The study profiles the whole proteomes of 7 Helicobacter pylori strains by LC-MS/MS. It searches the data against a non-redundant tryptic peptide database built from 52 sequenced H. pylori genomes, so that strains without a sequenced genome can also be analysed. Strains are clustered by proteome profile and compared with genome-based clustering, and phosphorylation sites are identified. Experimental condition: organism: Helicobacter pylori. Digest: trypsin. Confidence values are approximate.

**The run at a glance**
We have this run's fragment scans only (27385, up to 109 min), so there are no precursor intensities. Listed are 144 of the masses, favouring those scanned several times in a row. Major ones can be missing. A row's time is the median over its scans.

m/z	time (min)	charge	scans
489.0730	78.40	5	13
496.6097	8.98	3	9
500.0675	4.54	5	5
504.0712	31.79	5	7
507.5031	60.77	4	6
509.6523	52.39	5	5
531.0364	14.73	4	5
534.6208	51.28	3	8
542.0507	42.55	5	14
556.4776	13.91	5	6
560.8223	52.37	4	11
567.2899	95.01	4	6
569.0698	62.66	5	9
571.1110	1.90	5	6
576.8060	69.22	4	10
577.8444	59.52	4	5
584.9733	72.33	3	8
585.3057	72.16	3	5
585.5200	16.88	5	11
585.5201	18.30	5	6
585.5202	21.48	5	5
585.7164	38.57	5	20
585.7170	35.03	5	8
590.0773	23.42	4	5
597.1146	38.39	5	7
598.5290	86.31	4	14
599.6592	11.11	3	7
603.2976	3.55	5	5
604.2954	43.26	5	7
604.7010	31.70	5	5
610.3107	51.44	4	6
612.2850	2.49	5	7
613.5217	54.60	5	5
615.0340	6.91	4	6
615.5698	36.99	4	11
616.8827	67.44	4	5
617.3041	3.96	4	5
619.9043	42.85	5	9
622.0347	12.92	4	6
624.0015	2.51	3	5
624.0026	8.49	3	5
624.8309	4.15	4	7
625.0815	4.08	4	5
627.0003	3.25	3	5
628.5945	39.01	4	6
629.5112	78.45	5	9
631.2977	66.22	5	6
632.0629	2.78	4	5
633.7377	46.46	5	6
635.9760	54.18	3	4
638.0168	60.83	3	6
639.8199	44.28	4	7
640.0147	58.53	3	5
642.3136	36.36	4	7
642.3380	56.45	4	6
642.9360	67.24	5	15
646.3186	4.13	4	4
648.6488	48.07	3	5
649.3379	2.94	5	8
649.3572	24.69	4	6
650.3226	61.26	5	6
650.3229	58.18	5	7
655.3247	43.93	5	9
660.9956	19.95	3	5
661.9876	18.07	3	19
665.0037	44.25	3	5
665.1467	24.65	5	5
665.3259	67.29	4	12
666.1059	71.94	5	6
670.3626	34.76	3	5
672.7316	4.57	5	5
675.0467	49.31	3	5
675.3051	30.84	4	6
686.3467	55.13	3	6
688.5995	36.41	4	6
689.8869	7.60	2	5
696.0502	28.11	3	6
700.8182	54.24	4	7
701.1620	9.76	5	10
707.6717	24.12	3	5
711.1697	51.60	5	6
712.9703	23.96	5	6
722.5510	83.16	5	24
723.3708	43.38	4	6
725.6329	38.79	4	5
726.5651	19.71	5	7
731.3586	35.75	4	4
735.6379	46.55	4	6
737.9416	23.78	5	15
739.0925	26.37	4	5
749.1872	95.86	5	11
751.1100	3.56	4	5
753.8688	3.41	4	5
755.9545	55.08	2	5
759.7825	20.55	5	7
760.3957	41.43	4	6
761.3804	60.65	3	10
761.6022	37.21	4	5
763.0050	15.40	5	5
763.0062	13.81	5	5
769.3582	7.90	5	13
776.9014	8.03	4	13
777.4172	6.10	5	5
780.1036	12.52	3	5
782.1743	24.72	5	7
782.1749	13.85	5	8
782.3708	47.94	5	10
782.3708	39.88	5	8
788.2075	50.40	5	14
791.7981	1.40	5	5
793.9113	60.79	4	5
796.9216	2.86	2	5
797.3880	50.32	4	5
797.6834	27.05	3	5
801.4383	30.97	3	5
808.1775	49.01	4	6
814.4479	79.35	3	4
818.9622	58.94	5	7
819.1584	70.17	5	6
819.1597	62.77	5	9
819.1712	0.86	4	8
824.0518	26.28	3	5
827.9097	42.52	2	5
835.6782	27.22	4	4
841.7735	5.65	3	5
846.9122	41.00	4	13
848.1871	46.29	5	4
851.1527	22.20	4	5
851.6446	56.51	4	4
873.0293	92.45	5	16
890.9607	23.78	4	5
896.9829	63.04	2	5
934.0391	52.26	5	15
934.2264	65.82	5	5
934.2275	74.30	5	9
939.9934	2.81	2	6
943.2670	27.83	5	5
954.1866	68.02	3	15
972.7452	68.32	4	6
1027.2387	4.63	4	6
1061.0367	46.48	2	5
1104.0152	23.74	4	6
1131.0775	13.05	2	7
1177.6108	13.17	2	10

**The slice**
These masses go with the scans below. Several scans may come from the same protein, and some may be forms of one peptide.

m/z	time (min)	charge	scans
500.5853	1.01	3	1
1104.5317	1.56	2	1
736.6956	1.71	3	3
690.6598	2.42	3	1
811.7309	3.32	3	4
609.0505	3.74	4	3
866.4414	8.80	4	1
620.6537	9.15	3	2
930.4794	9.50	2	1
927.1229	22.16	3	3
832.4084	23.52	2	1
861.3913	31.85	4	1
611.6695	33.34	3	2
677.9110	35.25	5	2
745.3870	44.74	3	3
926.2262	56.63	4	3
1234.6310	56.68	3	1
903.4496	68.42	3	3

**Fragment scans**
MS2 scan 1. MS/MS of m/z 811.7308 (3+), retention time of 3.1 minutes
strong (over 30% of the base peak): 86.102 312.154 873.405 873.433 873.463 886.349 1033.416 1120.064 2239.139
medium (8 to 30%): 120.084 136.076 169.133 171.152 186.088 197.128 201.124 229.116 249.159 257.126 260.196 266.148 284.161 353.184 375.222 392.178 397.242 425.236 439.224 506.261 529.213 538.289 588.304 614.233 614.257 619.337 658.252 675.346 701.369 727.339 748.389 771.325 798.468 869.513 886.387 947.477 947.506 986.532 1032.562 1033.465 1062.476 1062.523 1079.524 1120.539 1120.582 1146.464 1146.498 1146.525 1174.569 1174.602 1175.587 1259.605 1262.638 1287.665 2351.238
Suggested sequence: (-17.03)-QC(+57.02)KEELDFIISTIPTHYDLK (99%)
What each peak is:
136.08	immonium Y
260.20	y2
375.22	y3
392.18	internal YDL
529.21	b4
538.29	y4
614.26	internal PTHYD
658.25	b5
675.35	y5
727.34	internal PTHYDL
771.33	b6
873.43	y7
886.35	b7
986.53	y8
1033.42	b8
1146.53	b9
1174.60	y10
1259.61	b10

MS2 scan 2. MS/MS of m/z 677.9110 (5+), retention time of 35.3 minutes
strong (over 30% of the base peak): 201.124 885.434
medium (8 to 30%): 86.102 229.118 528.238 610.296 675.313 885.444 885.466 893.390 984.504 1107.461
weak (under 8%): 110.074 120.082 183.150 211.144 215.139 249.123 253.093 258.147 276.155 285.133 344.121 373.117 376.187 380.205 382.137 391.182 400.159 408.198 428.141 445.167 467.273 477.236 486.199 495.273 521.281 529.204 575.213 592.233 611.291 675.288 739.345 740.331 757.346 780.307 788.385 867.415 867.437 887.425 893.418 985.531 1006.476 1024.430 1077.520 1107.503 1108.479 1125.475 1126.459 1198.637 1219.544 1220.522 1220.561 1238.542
Suggested sequence: DIFTNNDC(+57.02)AIGNVHPC(+57.02)DIMTLVPIFHDEK (90%)
What each peak is:
110.07	immonium H
120.08	immonium F
201.12	a2
229.12	b2
258.15	y2-H2O
276.16	y2
344.12	internal NND
373.12	internal PC(+57.02)D
376.19	b3
382.14	internal HDE
391.18	y3
400.16	internal FHD
408.20	internal GNVH
445.17	internal TNND
477.24	b4
486.20	internal PC(+57.02)DI
495.27	internal PIFH
528.24	y4
529.20	internal FHDE
610.30	internal PIFHD
675.31	y5
739.35	internal PIFHDE
788.39	y6
867.44	y7-H2O
885.44	y7
984.50	y8
1198.64	y10

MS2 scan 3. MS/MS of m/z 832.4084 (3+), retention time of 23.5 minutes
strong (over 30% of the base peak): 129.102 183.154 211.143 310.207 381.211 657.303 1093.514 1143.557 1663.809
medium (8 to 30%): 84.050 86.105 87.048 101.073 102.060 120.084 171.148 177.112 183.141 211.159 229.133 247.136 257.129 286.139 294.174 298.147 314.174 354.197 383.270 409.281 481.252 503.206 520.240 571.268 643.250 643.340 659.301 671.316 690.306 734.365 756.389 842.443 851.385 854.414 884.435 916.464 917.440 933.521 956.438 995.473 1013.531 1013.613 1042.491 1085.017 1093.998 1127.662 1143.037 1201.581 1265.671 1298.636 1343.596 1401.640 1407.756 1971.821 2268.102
Suggested sequence: PLVVVDFAHTTDGMQQVFESFK (90%)
What each peak is:
120.08	immonium F
129.10	y1-H2O
211.14	b2
294.17	y2
310.21	b3
381.21	y3
409.28	b4
756.39	y6
884.44	y7
995.47	y8-NH3
1085.02	y19-NH3²⁺
1093.51	y19²⁺
1143.04	y20²⁺
1143.56	y9
2268.10	y20-NH3

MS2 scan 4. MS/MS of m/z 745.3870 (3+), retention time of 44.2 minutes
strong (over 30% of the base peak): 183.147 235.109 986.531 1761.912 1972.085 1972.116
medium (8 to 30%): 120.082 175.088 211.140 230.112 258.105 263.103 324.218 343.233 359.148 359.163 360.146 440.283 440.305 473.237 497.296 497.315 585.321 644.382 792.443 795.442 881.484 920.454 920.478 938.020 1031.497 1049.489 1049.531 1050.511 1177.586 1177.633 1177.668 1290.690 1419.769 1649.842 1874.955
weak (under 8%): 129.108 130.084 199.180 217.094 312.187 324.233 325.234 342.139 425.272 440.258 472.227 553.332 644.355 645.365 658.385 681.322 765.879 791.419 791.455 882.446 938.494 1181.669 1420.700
Suggested sequence: AAILSEETEIQEKDLFLER (60%); or something unlisted (40%)
What each peak is:
120.08	immonium F
585.32	b6
1177.63	y9
1290.69	y10
1419.77	y11
1649.84	y13

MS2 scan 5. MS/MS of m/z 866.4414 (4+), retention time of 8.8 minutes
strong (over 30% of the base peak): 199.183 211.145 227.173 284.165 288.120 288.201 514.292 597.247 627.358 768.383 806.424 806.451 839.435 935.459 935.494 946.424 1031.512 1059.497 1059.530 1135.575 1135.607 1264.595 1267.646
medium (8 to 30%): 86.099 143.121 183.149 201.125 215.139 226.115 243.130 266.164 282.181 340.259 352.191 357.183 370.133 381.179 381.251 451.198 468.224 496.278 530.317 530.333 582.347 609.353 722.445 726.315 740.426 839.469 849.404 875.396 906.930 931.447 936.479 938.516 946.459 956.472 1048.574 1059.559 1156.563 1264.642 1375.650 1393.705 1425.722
Suggested sequence: ANGRAPYTDLPIAVLVNGGSASASEIVAGALQDHK (60%); or something unlisted (40%)
What each peak is:
284.17	y2
381.18	y3-H2O
768.38	y7
839.44	y8
849.40	y18²⁺
938.52	y9
946.42	b9
1031.51	a10
1059.53	b10
1156.56	b11
1267.65	y12
1425.72	y14

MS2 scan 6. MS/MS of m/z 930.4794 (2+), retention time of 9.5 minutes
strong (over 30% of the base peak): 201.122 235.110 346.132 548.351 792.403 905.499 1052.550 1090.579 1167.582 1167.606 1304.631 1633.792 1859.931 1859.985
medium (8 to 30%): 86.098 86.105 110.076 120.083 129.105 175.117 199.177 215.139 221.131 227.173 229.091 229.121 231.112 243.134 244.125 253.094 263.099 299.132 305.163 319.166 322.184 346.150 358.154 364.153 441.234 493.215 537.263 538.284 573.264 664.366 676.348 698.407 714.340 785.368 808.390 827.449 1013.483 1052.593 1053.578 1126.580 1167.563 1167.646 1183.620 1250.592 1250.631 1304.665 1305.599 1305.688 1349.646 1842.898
Suggested sequence: LLNNTHDFLEDLIFR (99%)
What each peak is:
86.10	immonium L/I
120.08	immonium F
175.12	y1
199.18	a2
227.17	b2
305.16	y2-NH3
322.18	y2
538.28	b5-H2O
548.35	y4
676.35	b6-NH3
808.39	b7
905.50	y7
1052.59	y8
1167.61	y9
1304.67	y10
1633.79	y13

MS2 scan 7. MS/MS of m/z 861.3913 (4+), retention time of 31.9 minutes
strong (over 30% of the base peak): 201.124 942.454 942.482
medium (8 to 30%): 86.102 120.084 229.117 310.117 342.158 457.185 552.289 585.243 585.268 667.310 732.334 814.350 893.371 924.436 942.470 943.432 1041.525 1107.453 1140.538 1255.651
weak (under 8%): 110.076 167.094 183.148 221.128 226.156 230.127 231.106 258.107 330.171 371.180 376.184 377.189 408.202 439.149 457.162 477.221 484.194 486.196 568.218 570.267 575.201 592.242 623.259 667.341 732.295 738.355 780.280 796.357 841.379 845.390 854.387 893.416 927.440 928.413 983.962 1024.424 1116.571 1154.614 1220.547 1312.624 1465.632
Suggested sequence: DIFTNNDC(+57.02)AIGNVHPC(+57.02)DIMTLVPIFH(+57.02)DEK (25%); or DIFTNNDC(+57.02)AIGNVHPC(+57.02)DIMTLVPIFHDE(+57.02)K (5%); or something unlisted (70%)
Too few site-determining ions to place the modification firmly.
What each peak is, assuming the first:
201.12	a2
229.12	b2
376.18	b3
486.20	internal PC(+57.02)DI
552.29	internal PIFH(+57.02)
570.27	internal IFH(+57.02)D
585.27	y4
732.33	y5
796.36	internal PIFH(+57.02)DE
927.44	y15-H2O²⁺
942.47	y7
1041.53	y8
1154.61	y9
1255.65	y10

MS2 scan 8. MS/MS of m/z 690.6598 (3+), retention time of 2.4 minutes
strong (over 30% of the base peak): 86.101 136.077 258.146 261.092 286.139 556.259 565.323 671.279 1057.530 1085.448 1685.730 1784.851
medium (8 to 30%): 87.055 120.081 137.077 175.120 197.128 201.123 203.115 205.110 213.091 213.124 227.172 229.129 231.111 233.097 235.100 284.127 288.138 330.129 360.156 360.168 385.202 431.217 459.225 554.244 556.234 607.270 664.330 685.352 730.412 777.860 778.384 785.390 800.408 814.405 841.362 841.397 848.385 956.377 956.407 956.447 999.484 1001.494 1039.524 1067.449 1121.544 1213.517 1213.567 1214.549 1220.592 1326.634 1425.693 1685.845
Suggested sequence: (+57.02)-DLVMEVIKEDGIDSYMR (50%); or D(+57.02)LVMEVIKEDGIDSYMR (20%); or something unlisted (30%)
Too few site-determining ions to place the modification firmly.
What each peak is, assuming the first:
136.08	immonium Y
175.12	y1
233.10	internal ME-CO
258.15	a2
261.09	internal ME
286.14	b2
360.16	internal VME
385.20	b3
459.23	internal VMEV
556.26	y4
607.27	y10²⁺
671.28	y5
841.40	y7
956.41	y8
1067.45	y9-H2O
1085.45	y9
1213.57	y10
1326.63	y11
1425.69	y12
1784.85	y15

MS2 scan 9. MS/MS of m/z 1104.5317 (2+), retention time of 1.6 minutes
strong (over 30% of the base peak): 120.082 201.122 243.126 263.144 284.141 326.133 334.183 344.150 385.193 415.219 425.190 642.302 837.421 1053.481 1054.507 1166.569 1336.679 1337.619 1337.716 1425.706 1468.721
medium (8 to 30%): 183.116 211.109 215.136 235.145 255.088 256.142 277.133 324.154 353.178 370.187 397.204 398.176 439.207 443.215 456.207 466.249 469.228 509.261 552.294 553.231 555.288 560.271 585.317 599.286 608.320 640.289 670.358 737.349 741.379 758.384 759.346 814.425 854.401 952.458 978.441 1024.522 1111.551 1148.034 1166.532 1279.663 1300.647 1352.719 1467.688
Suggested sequence: EVDVLGGAMGIITDNSGLQYR (90%)
What each peak is:
201.12	a2
211.11	b2-H2O
326.13	b3-H2O
344.15	b3
415.22	a4
443.22	b4
466.25	y3
741.38	b8
837.42	y7
854.40	b9-H2O
952.46	y8
1024.52	b11-H2O
1053.48	y9
1166.57	y10
1279.66	y11
1336.68	y12
1467.69	b15-H2O
1468.72	b15-NH3

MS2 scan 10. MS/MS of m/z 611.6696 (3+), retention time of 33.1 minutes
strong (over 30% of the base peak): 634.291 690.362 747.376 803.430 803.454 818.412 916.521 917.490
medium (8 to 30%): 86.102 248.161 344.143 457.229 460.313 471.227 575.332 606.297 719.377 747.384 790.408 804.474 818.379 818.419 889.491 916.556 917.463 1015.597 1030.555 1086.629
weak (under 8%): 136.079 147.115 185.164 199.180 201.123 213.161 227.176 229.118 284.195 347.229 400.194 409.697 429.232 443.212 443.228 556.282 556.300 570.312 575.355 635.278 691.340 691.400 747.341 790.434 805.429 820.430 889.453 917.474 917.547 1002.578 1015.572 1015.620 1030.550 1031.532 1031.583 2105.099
Suggested sequence: no peptide assigned

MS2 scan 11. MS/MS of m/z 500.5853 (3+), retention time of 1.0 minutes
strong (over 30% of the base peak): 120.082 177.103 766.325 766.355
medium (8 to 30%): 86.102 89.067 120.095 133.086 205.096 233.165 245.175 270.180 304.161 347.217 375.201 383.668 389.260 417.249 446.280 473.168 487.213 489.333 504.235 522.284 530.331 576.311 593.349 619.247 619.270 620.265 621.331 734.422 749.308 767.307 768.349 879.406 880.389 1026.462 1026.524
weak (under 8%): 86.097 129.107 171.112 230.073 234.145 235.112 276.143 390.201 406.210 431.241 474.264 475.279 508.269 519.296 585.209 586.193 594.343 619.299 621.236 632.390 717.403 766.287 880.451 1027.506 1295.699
Suggested sequence: GFLGVFLFDNNEK (99%)
What each peak is:
86.10	immonium L/I
120.08	immonium F
171.11	internal LG
177.10	a2
205.10	b2
230.07	internal DN
270.18	internal LGV
304.16	internal GVF
375.20	b4
383.67	y6²⁺
390.20	y3
474.26	b5
487.21	y4-NH3
504.24	y4
619.27	y5
621.33	b6
734.42	b7
749.31	y6-NH3
766.33	y6
879.41	y7
1026.46	y8

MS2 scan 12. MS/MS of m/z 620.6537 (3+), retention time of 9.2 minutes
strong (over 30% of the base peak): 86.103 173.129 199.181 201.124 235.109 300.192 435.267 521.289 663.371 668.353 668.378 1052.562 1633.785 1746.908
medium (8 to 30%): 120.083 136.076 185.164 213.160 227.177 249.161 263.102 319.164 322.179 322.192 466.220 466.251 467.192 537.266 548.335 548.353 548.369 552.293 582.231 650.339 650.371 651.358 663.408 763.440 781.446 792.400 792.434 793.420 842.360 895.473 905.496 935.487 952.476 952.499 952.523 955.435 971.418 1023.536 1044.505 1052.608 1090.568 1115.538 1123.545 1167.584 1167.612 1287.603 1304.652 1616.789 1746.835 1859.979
Same neutral mass as scan 6, at another charge and at about the same time. Shared peaks include that scan's b2, y2, y4, y7, y9, y10 and y13.
Suggested sequence: LLNNTHDFLEDLIFR (99%)
What each peak is:
120.08	immonium F
199.18	a2
227.18	b2
322.19	y2
435.27	y3
548.35	y4
663.37	y5
792.43	y6
905.50	y7
1052.56	y8
1167.61	y9
1304.65	y10
1616.79	y13-NH3
1633.79	y13
1746.91	y14

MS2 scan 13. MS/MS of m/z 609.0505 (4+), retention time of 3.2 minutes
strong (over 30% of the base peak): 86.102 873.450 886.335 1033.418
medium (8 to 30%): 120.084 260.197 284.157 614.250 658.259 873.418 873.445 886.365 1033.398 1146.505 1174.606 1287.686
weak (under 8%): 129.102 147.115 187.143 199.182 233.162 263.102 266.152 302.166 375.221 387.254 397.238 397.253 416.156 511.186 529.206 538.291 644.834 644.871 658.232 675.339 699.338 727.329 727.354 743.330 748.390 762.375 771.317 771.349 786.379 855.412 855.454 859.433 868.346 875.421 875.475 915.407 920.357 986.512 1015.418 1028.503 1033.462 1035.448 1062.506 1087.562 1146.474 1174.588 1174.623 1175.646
Same neutral mass as scan 1, in a different charge state and at about the same time. Recurring here: that scan's b9, y2, y3, y4, y5, y7, y8 and y10.
Suggested sequence: (-17.03)-QC(+57.02)KEELDFIISTIPTHYDLK (99%)
What each peak is:
129.10	y1-H2O
147.12	y1
260.20	y2
375.22	y3
416.16	internal HYD
529.21	b4
538.29	y4
614.25	internal PTHYD
658.26	b5
675.34	y5
771.35	b6
868.35	b7-H2O
873.45	y7
886.37	b7
986.51	y8
1015.42	b8-H2O
1033.42	b8
1087.56	y9
1146.51	b9
1174.61	y10
1287.69	y11

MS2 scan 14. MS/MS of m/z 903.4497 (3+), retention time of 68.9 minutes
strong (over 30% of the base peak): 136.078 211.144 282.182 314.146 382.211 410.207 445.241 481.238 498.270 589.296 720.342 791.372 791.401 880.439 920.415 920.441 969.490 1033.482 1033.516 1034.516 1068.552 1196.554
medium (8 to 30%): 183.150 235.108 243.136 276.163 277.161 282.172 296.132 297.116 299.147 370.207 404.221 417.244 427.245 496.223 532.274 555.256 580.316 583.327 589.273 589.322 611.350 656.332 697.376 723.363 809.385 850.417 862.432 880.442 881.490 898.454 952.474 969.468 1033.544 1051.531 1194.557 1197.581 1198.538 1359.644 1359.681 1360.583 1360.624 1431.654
Suggested sequence: QNAIALESAAVPLAYYLEAMGQQTR (99%)
What each peak is:
136.08	immonium Y
211.14	internal PL
276.16	y2
296.13	b3-H2O
297.12	b3-NH3
314.15	b3
370.21	internal NAIA
404.22	y3
410.21	b4-NH3
445.24	internal PLAY
481.24	b5-NH3
498.27	b5
532.27	y4
589.30	y5
611.35	b6
720.34	y6
723.36	b7-NH3
791.37	y7
880.44	b9-H2O
898.45	b9
920.42	y8
952.47	b10-NH3
969.49	b10
1033.52	y9
1051.53	b11-NH3
1068.55	b11
1196.55	y10
1359.64	y11

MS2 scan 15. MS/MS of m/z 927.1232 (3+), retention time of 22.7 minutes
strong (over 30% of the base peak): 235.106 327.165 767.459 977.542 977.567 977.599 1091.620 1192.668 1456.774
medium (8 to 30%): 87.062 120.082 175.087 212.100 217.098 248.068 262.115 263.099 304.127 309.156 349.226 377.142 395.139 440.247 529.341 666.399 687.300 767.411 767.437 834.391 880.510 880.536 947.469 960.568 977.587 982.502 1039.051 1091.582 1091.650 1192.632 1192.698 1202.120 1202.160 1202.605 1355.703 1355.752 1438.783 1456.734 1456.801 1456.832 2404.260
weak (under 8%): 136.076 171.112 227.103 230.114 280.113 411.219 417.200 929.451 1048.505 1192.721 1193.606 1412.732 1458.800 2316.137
Suggested sequence: DFNPTQLSC(+57.02)FITYTNPITHQIIR (99%)
What each peak is:
120.08	immonium F
136.08	immonium Y
235.11	a2
263.10	b2
309.16	internal PTQ-H2O
327.17	internal PTQ
377.14	b3
395.14	internal SC(+57.02)F
440.25	internal PTQL
529.34	y4
666.40	y5
767.46	y6
880.54	y7
960.57	y8-NH3
977.59	y8
982.50	y16²⁺
1039.05	y17²⁺
1091.62	y9
1192.67	y10
1193.61	y20-NH3²⁺
1202.12	y20²⁺
1355.75	y11
1438.78	y12-H2O
1456.80	y12

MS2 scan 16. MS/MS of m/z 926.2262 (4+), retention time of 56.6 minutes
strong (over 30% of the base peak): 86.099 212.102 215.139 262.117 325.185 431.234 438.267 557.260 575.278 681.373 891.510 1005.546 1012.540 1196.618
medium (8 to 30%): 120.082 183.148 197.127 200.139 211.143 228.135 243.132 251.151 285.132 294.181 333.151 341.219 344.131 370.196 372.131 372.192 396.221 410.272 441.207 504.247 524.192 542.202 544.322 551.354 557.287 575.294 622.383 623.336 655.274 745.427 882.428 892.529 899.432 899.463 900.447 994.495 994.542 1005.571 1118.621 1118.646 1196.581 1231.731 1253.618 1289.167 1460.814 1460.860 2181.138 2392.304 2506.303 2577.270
Suggested sequence: EIFNAPLNIIANPNC(+57.02)STIQMTQILNPLHLHFK (99%)
What each peak is:
120.08	immonium F
183.15	internal PL-CO
200.14	internal LN-CO
211.14	internal PL
212.10	internal NP
215.14	a2
228.14	internal LN
243.13	b2
251.15	internal LH
262.12	internal FN
285.13	internal HF
294.18	y2
325.19	internal PLN
341.22	internal LNI
372.13	internal PNC(+57.02)
372.19	b3-H2O
396.22	internal NAPL
431.23	y3
438.27	internal PLNI
504.25	b4
544.32	y4
551.35	internal PLNII
575.28	b5
681.37	y5
882.43	b8-NH3
891.51	y7
899.46	b8
994.54	b9-H2O
1005.57	y8
1012.54	b9
1118.65	y9
1196.62	y20²⁺
1231.73	y10
1253.62	y21²⁺
1289.17	y22²⁺
1460.86	y12
2181.14	y18
2506.30	y21
2577.27	y22

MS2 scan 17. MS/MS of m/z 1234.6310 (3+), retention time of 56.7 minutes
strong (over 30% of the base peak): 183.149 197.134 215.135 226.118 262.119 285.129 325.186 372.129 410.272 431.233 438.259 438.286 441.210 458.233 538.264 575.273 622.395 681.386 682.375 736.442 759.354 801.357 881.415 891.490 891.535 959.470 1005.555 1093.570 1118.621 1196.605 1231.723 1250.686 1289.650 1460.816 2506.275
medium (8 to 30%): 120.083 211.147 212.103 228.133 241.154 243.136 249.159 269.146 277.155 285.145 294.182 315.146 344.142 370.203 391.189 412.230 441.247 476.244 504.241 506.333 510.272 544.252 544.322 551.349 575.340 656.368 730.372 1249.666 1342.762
The same neutral mass as scan 16, at another charge and at about the same time. Recurring here: that scan's y3, y4, y5, y8, y9, y10, y20²⁺ and y21.
Suggested sequence: EIFNAPLNIIANPNC(+57.02)STIQMTQILNPLHLHFK (90%)
What each peak is:
120.08	immonium F
215.14	a2
243.14	b2
277.16	y2-NH3
294.18	y2
325.19	internal PLN
372.13	internal PNC(+57.02)
431.23	y3
476.24	a4
504.24	b4
544.32	y4
551.35	internal PLNII
575.27	b5
681.39	y5
891.54	y7
1005.56	y8
1118.62	y9
1196.61	y20²⁺
1231.72	y10
1342.76	y11-NH3
1460.82	y12
2506.28	y21

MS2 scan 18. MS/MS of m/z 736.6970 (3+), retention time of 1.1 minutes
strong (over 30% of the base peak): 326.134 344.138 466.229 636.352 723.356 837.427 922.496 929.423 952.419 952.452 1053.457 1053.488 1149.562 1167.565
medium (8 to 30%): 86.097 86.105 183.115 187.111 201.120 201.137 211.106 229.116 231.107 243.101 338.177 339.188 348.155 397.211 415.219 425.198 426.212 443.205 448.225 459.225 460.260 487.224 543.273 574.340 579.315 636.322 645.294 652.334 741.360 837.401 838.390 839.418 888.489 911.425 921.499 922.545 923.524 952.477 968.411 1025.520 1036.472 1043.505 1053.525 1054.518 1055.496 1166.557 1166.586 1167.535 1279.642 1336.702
The same neutral mass as scan 9, at another charge and at about the same time. Recurring here: that scan's b4, y7, y8, y9, y10, y11 and y12.
Suggested sequence: EVDVLGGAMGIITDNSGLQYR (99%)
What each peak is:
86.10	immonium L/I
201.12	a2
211.11	b2-H2O
229.12	b2
326.13	b3-H2O
338.18	y2
344.14	b3
425.20	b4-H2O
443.21	b4
448.23	y3-H2O
466.23	y3
579.32	y4
636.35	y5
652.33	b7-H2O
723.36	b8-H2O
741.36	b8
837.43	y7
911.43	b10-H2O
929.42	b10
952.45	y8
1036.47	y9-NH3
1053.49	y9
1149.56	y10-NH3
1166.59	y10
1279.64	y11
1336.70	y12

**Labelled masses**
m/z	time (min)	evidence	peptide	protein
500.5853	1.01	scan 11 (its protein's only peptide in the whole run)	GFLGVFLFDNNEK	Uncharacterized protein (A0AAE7DUD4) (rests on one peptide)
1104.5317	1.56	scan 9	EVDVLGGAMGIITDNSGLQYR	mnmG
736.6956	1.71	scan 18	EVDVLGGAMGIITDNSGLQYR	mnmG
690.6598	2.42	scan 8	(+57.02)-DLVMEVIKEDGIDSYMR (uncertain)	Acetone carboxylase subunit alpha (A0A293S2I2), if the peptide is right
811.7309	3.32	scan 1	(-17.03)-QC(+57.02)KEELDFIISTIPTHYDLK	Alcohol dehydrogenase (A0ABD4B6E0)
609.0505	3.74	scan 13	(-17.03)-QC(+57.02)KEELDFIISTIPTHYDLK	Alcohol dehydrogenase (A0ABD4B6E0)
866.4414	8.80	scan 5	ANGRAPYTDLPIAVLVNGGSASASEIVAGALQDHK (uncertain)	Peptidase S41 (A0ABD6QXG8) (or a close relative), if the peptide is right
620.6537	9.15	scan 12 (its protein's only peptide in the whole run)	LLNNTHDFLEDLIFR	Sodium:calcium antiporter (A0AAE5NZ27) (rests on one peptide)
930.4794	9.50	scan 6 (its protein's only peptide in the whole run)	LLNNTHDFLEDLIFR	Sodium:calcium antiporter (A0AAE5NZ27) (rests on one peptide)
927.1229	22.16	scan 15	DFNPTQLSC(+57.02)FITYTNPITHQIIR	mnmG
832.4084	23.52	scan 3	PLVVVDFAHTTDGMQQVFESFK	murE
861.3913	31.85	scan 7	DIFTNNDC(+57.02)AIGNVHPC(+57.02)DIMTLVPIFH(+57.02)DEK (only a guess)	Acetone carboxylase subunit alpha (A0A293S2I2), if the peptide is right
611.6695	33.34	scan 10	unassigned	-
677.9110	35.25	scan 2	DIFTNNDC(+57.02)AIGNVHPC(+57.02)DIMTLVPIFHDEK	Acetone carboxylase subunit alpha (A0A293S2I2)
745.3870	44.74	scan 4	AAILSEETEIQEKDLFLER (uncertain)	a variant or close relative of Sigma-54-dependent Fis family transcriptional regulator (A0AAE7AQQ3), if the peptide is right
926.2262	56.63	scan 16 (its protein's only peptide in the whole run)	EIFNAPLNIIANPNC(+57.02)STIQMTQILNPLHLHFK	asd (rests on one peptide)
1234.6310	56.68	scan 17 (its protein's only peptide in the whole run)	EIFNAPLNIIANPNC(+57.02)STIQMTQILNPLHLHFK	asd (rests on one peptide)
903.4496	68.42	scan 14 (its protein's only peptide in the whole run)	QNAIALESAAVPLAYYLEAMGQQTR	hopI (rests on one peptide)

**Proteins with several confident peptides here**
- Scans 9, 15 and 18: 2 peptides of tRNA uridine 5-carboxymethylaminomethyl modification enzyme MnmG (mnmG, A0A7K1NYV0). These scans cover residues 60-80 and 231-253 of its 621 residues.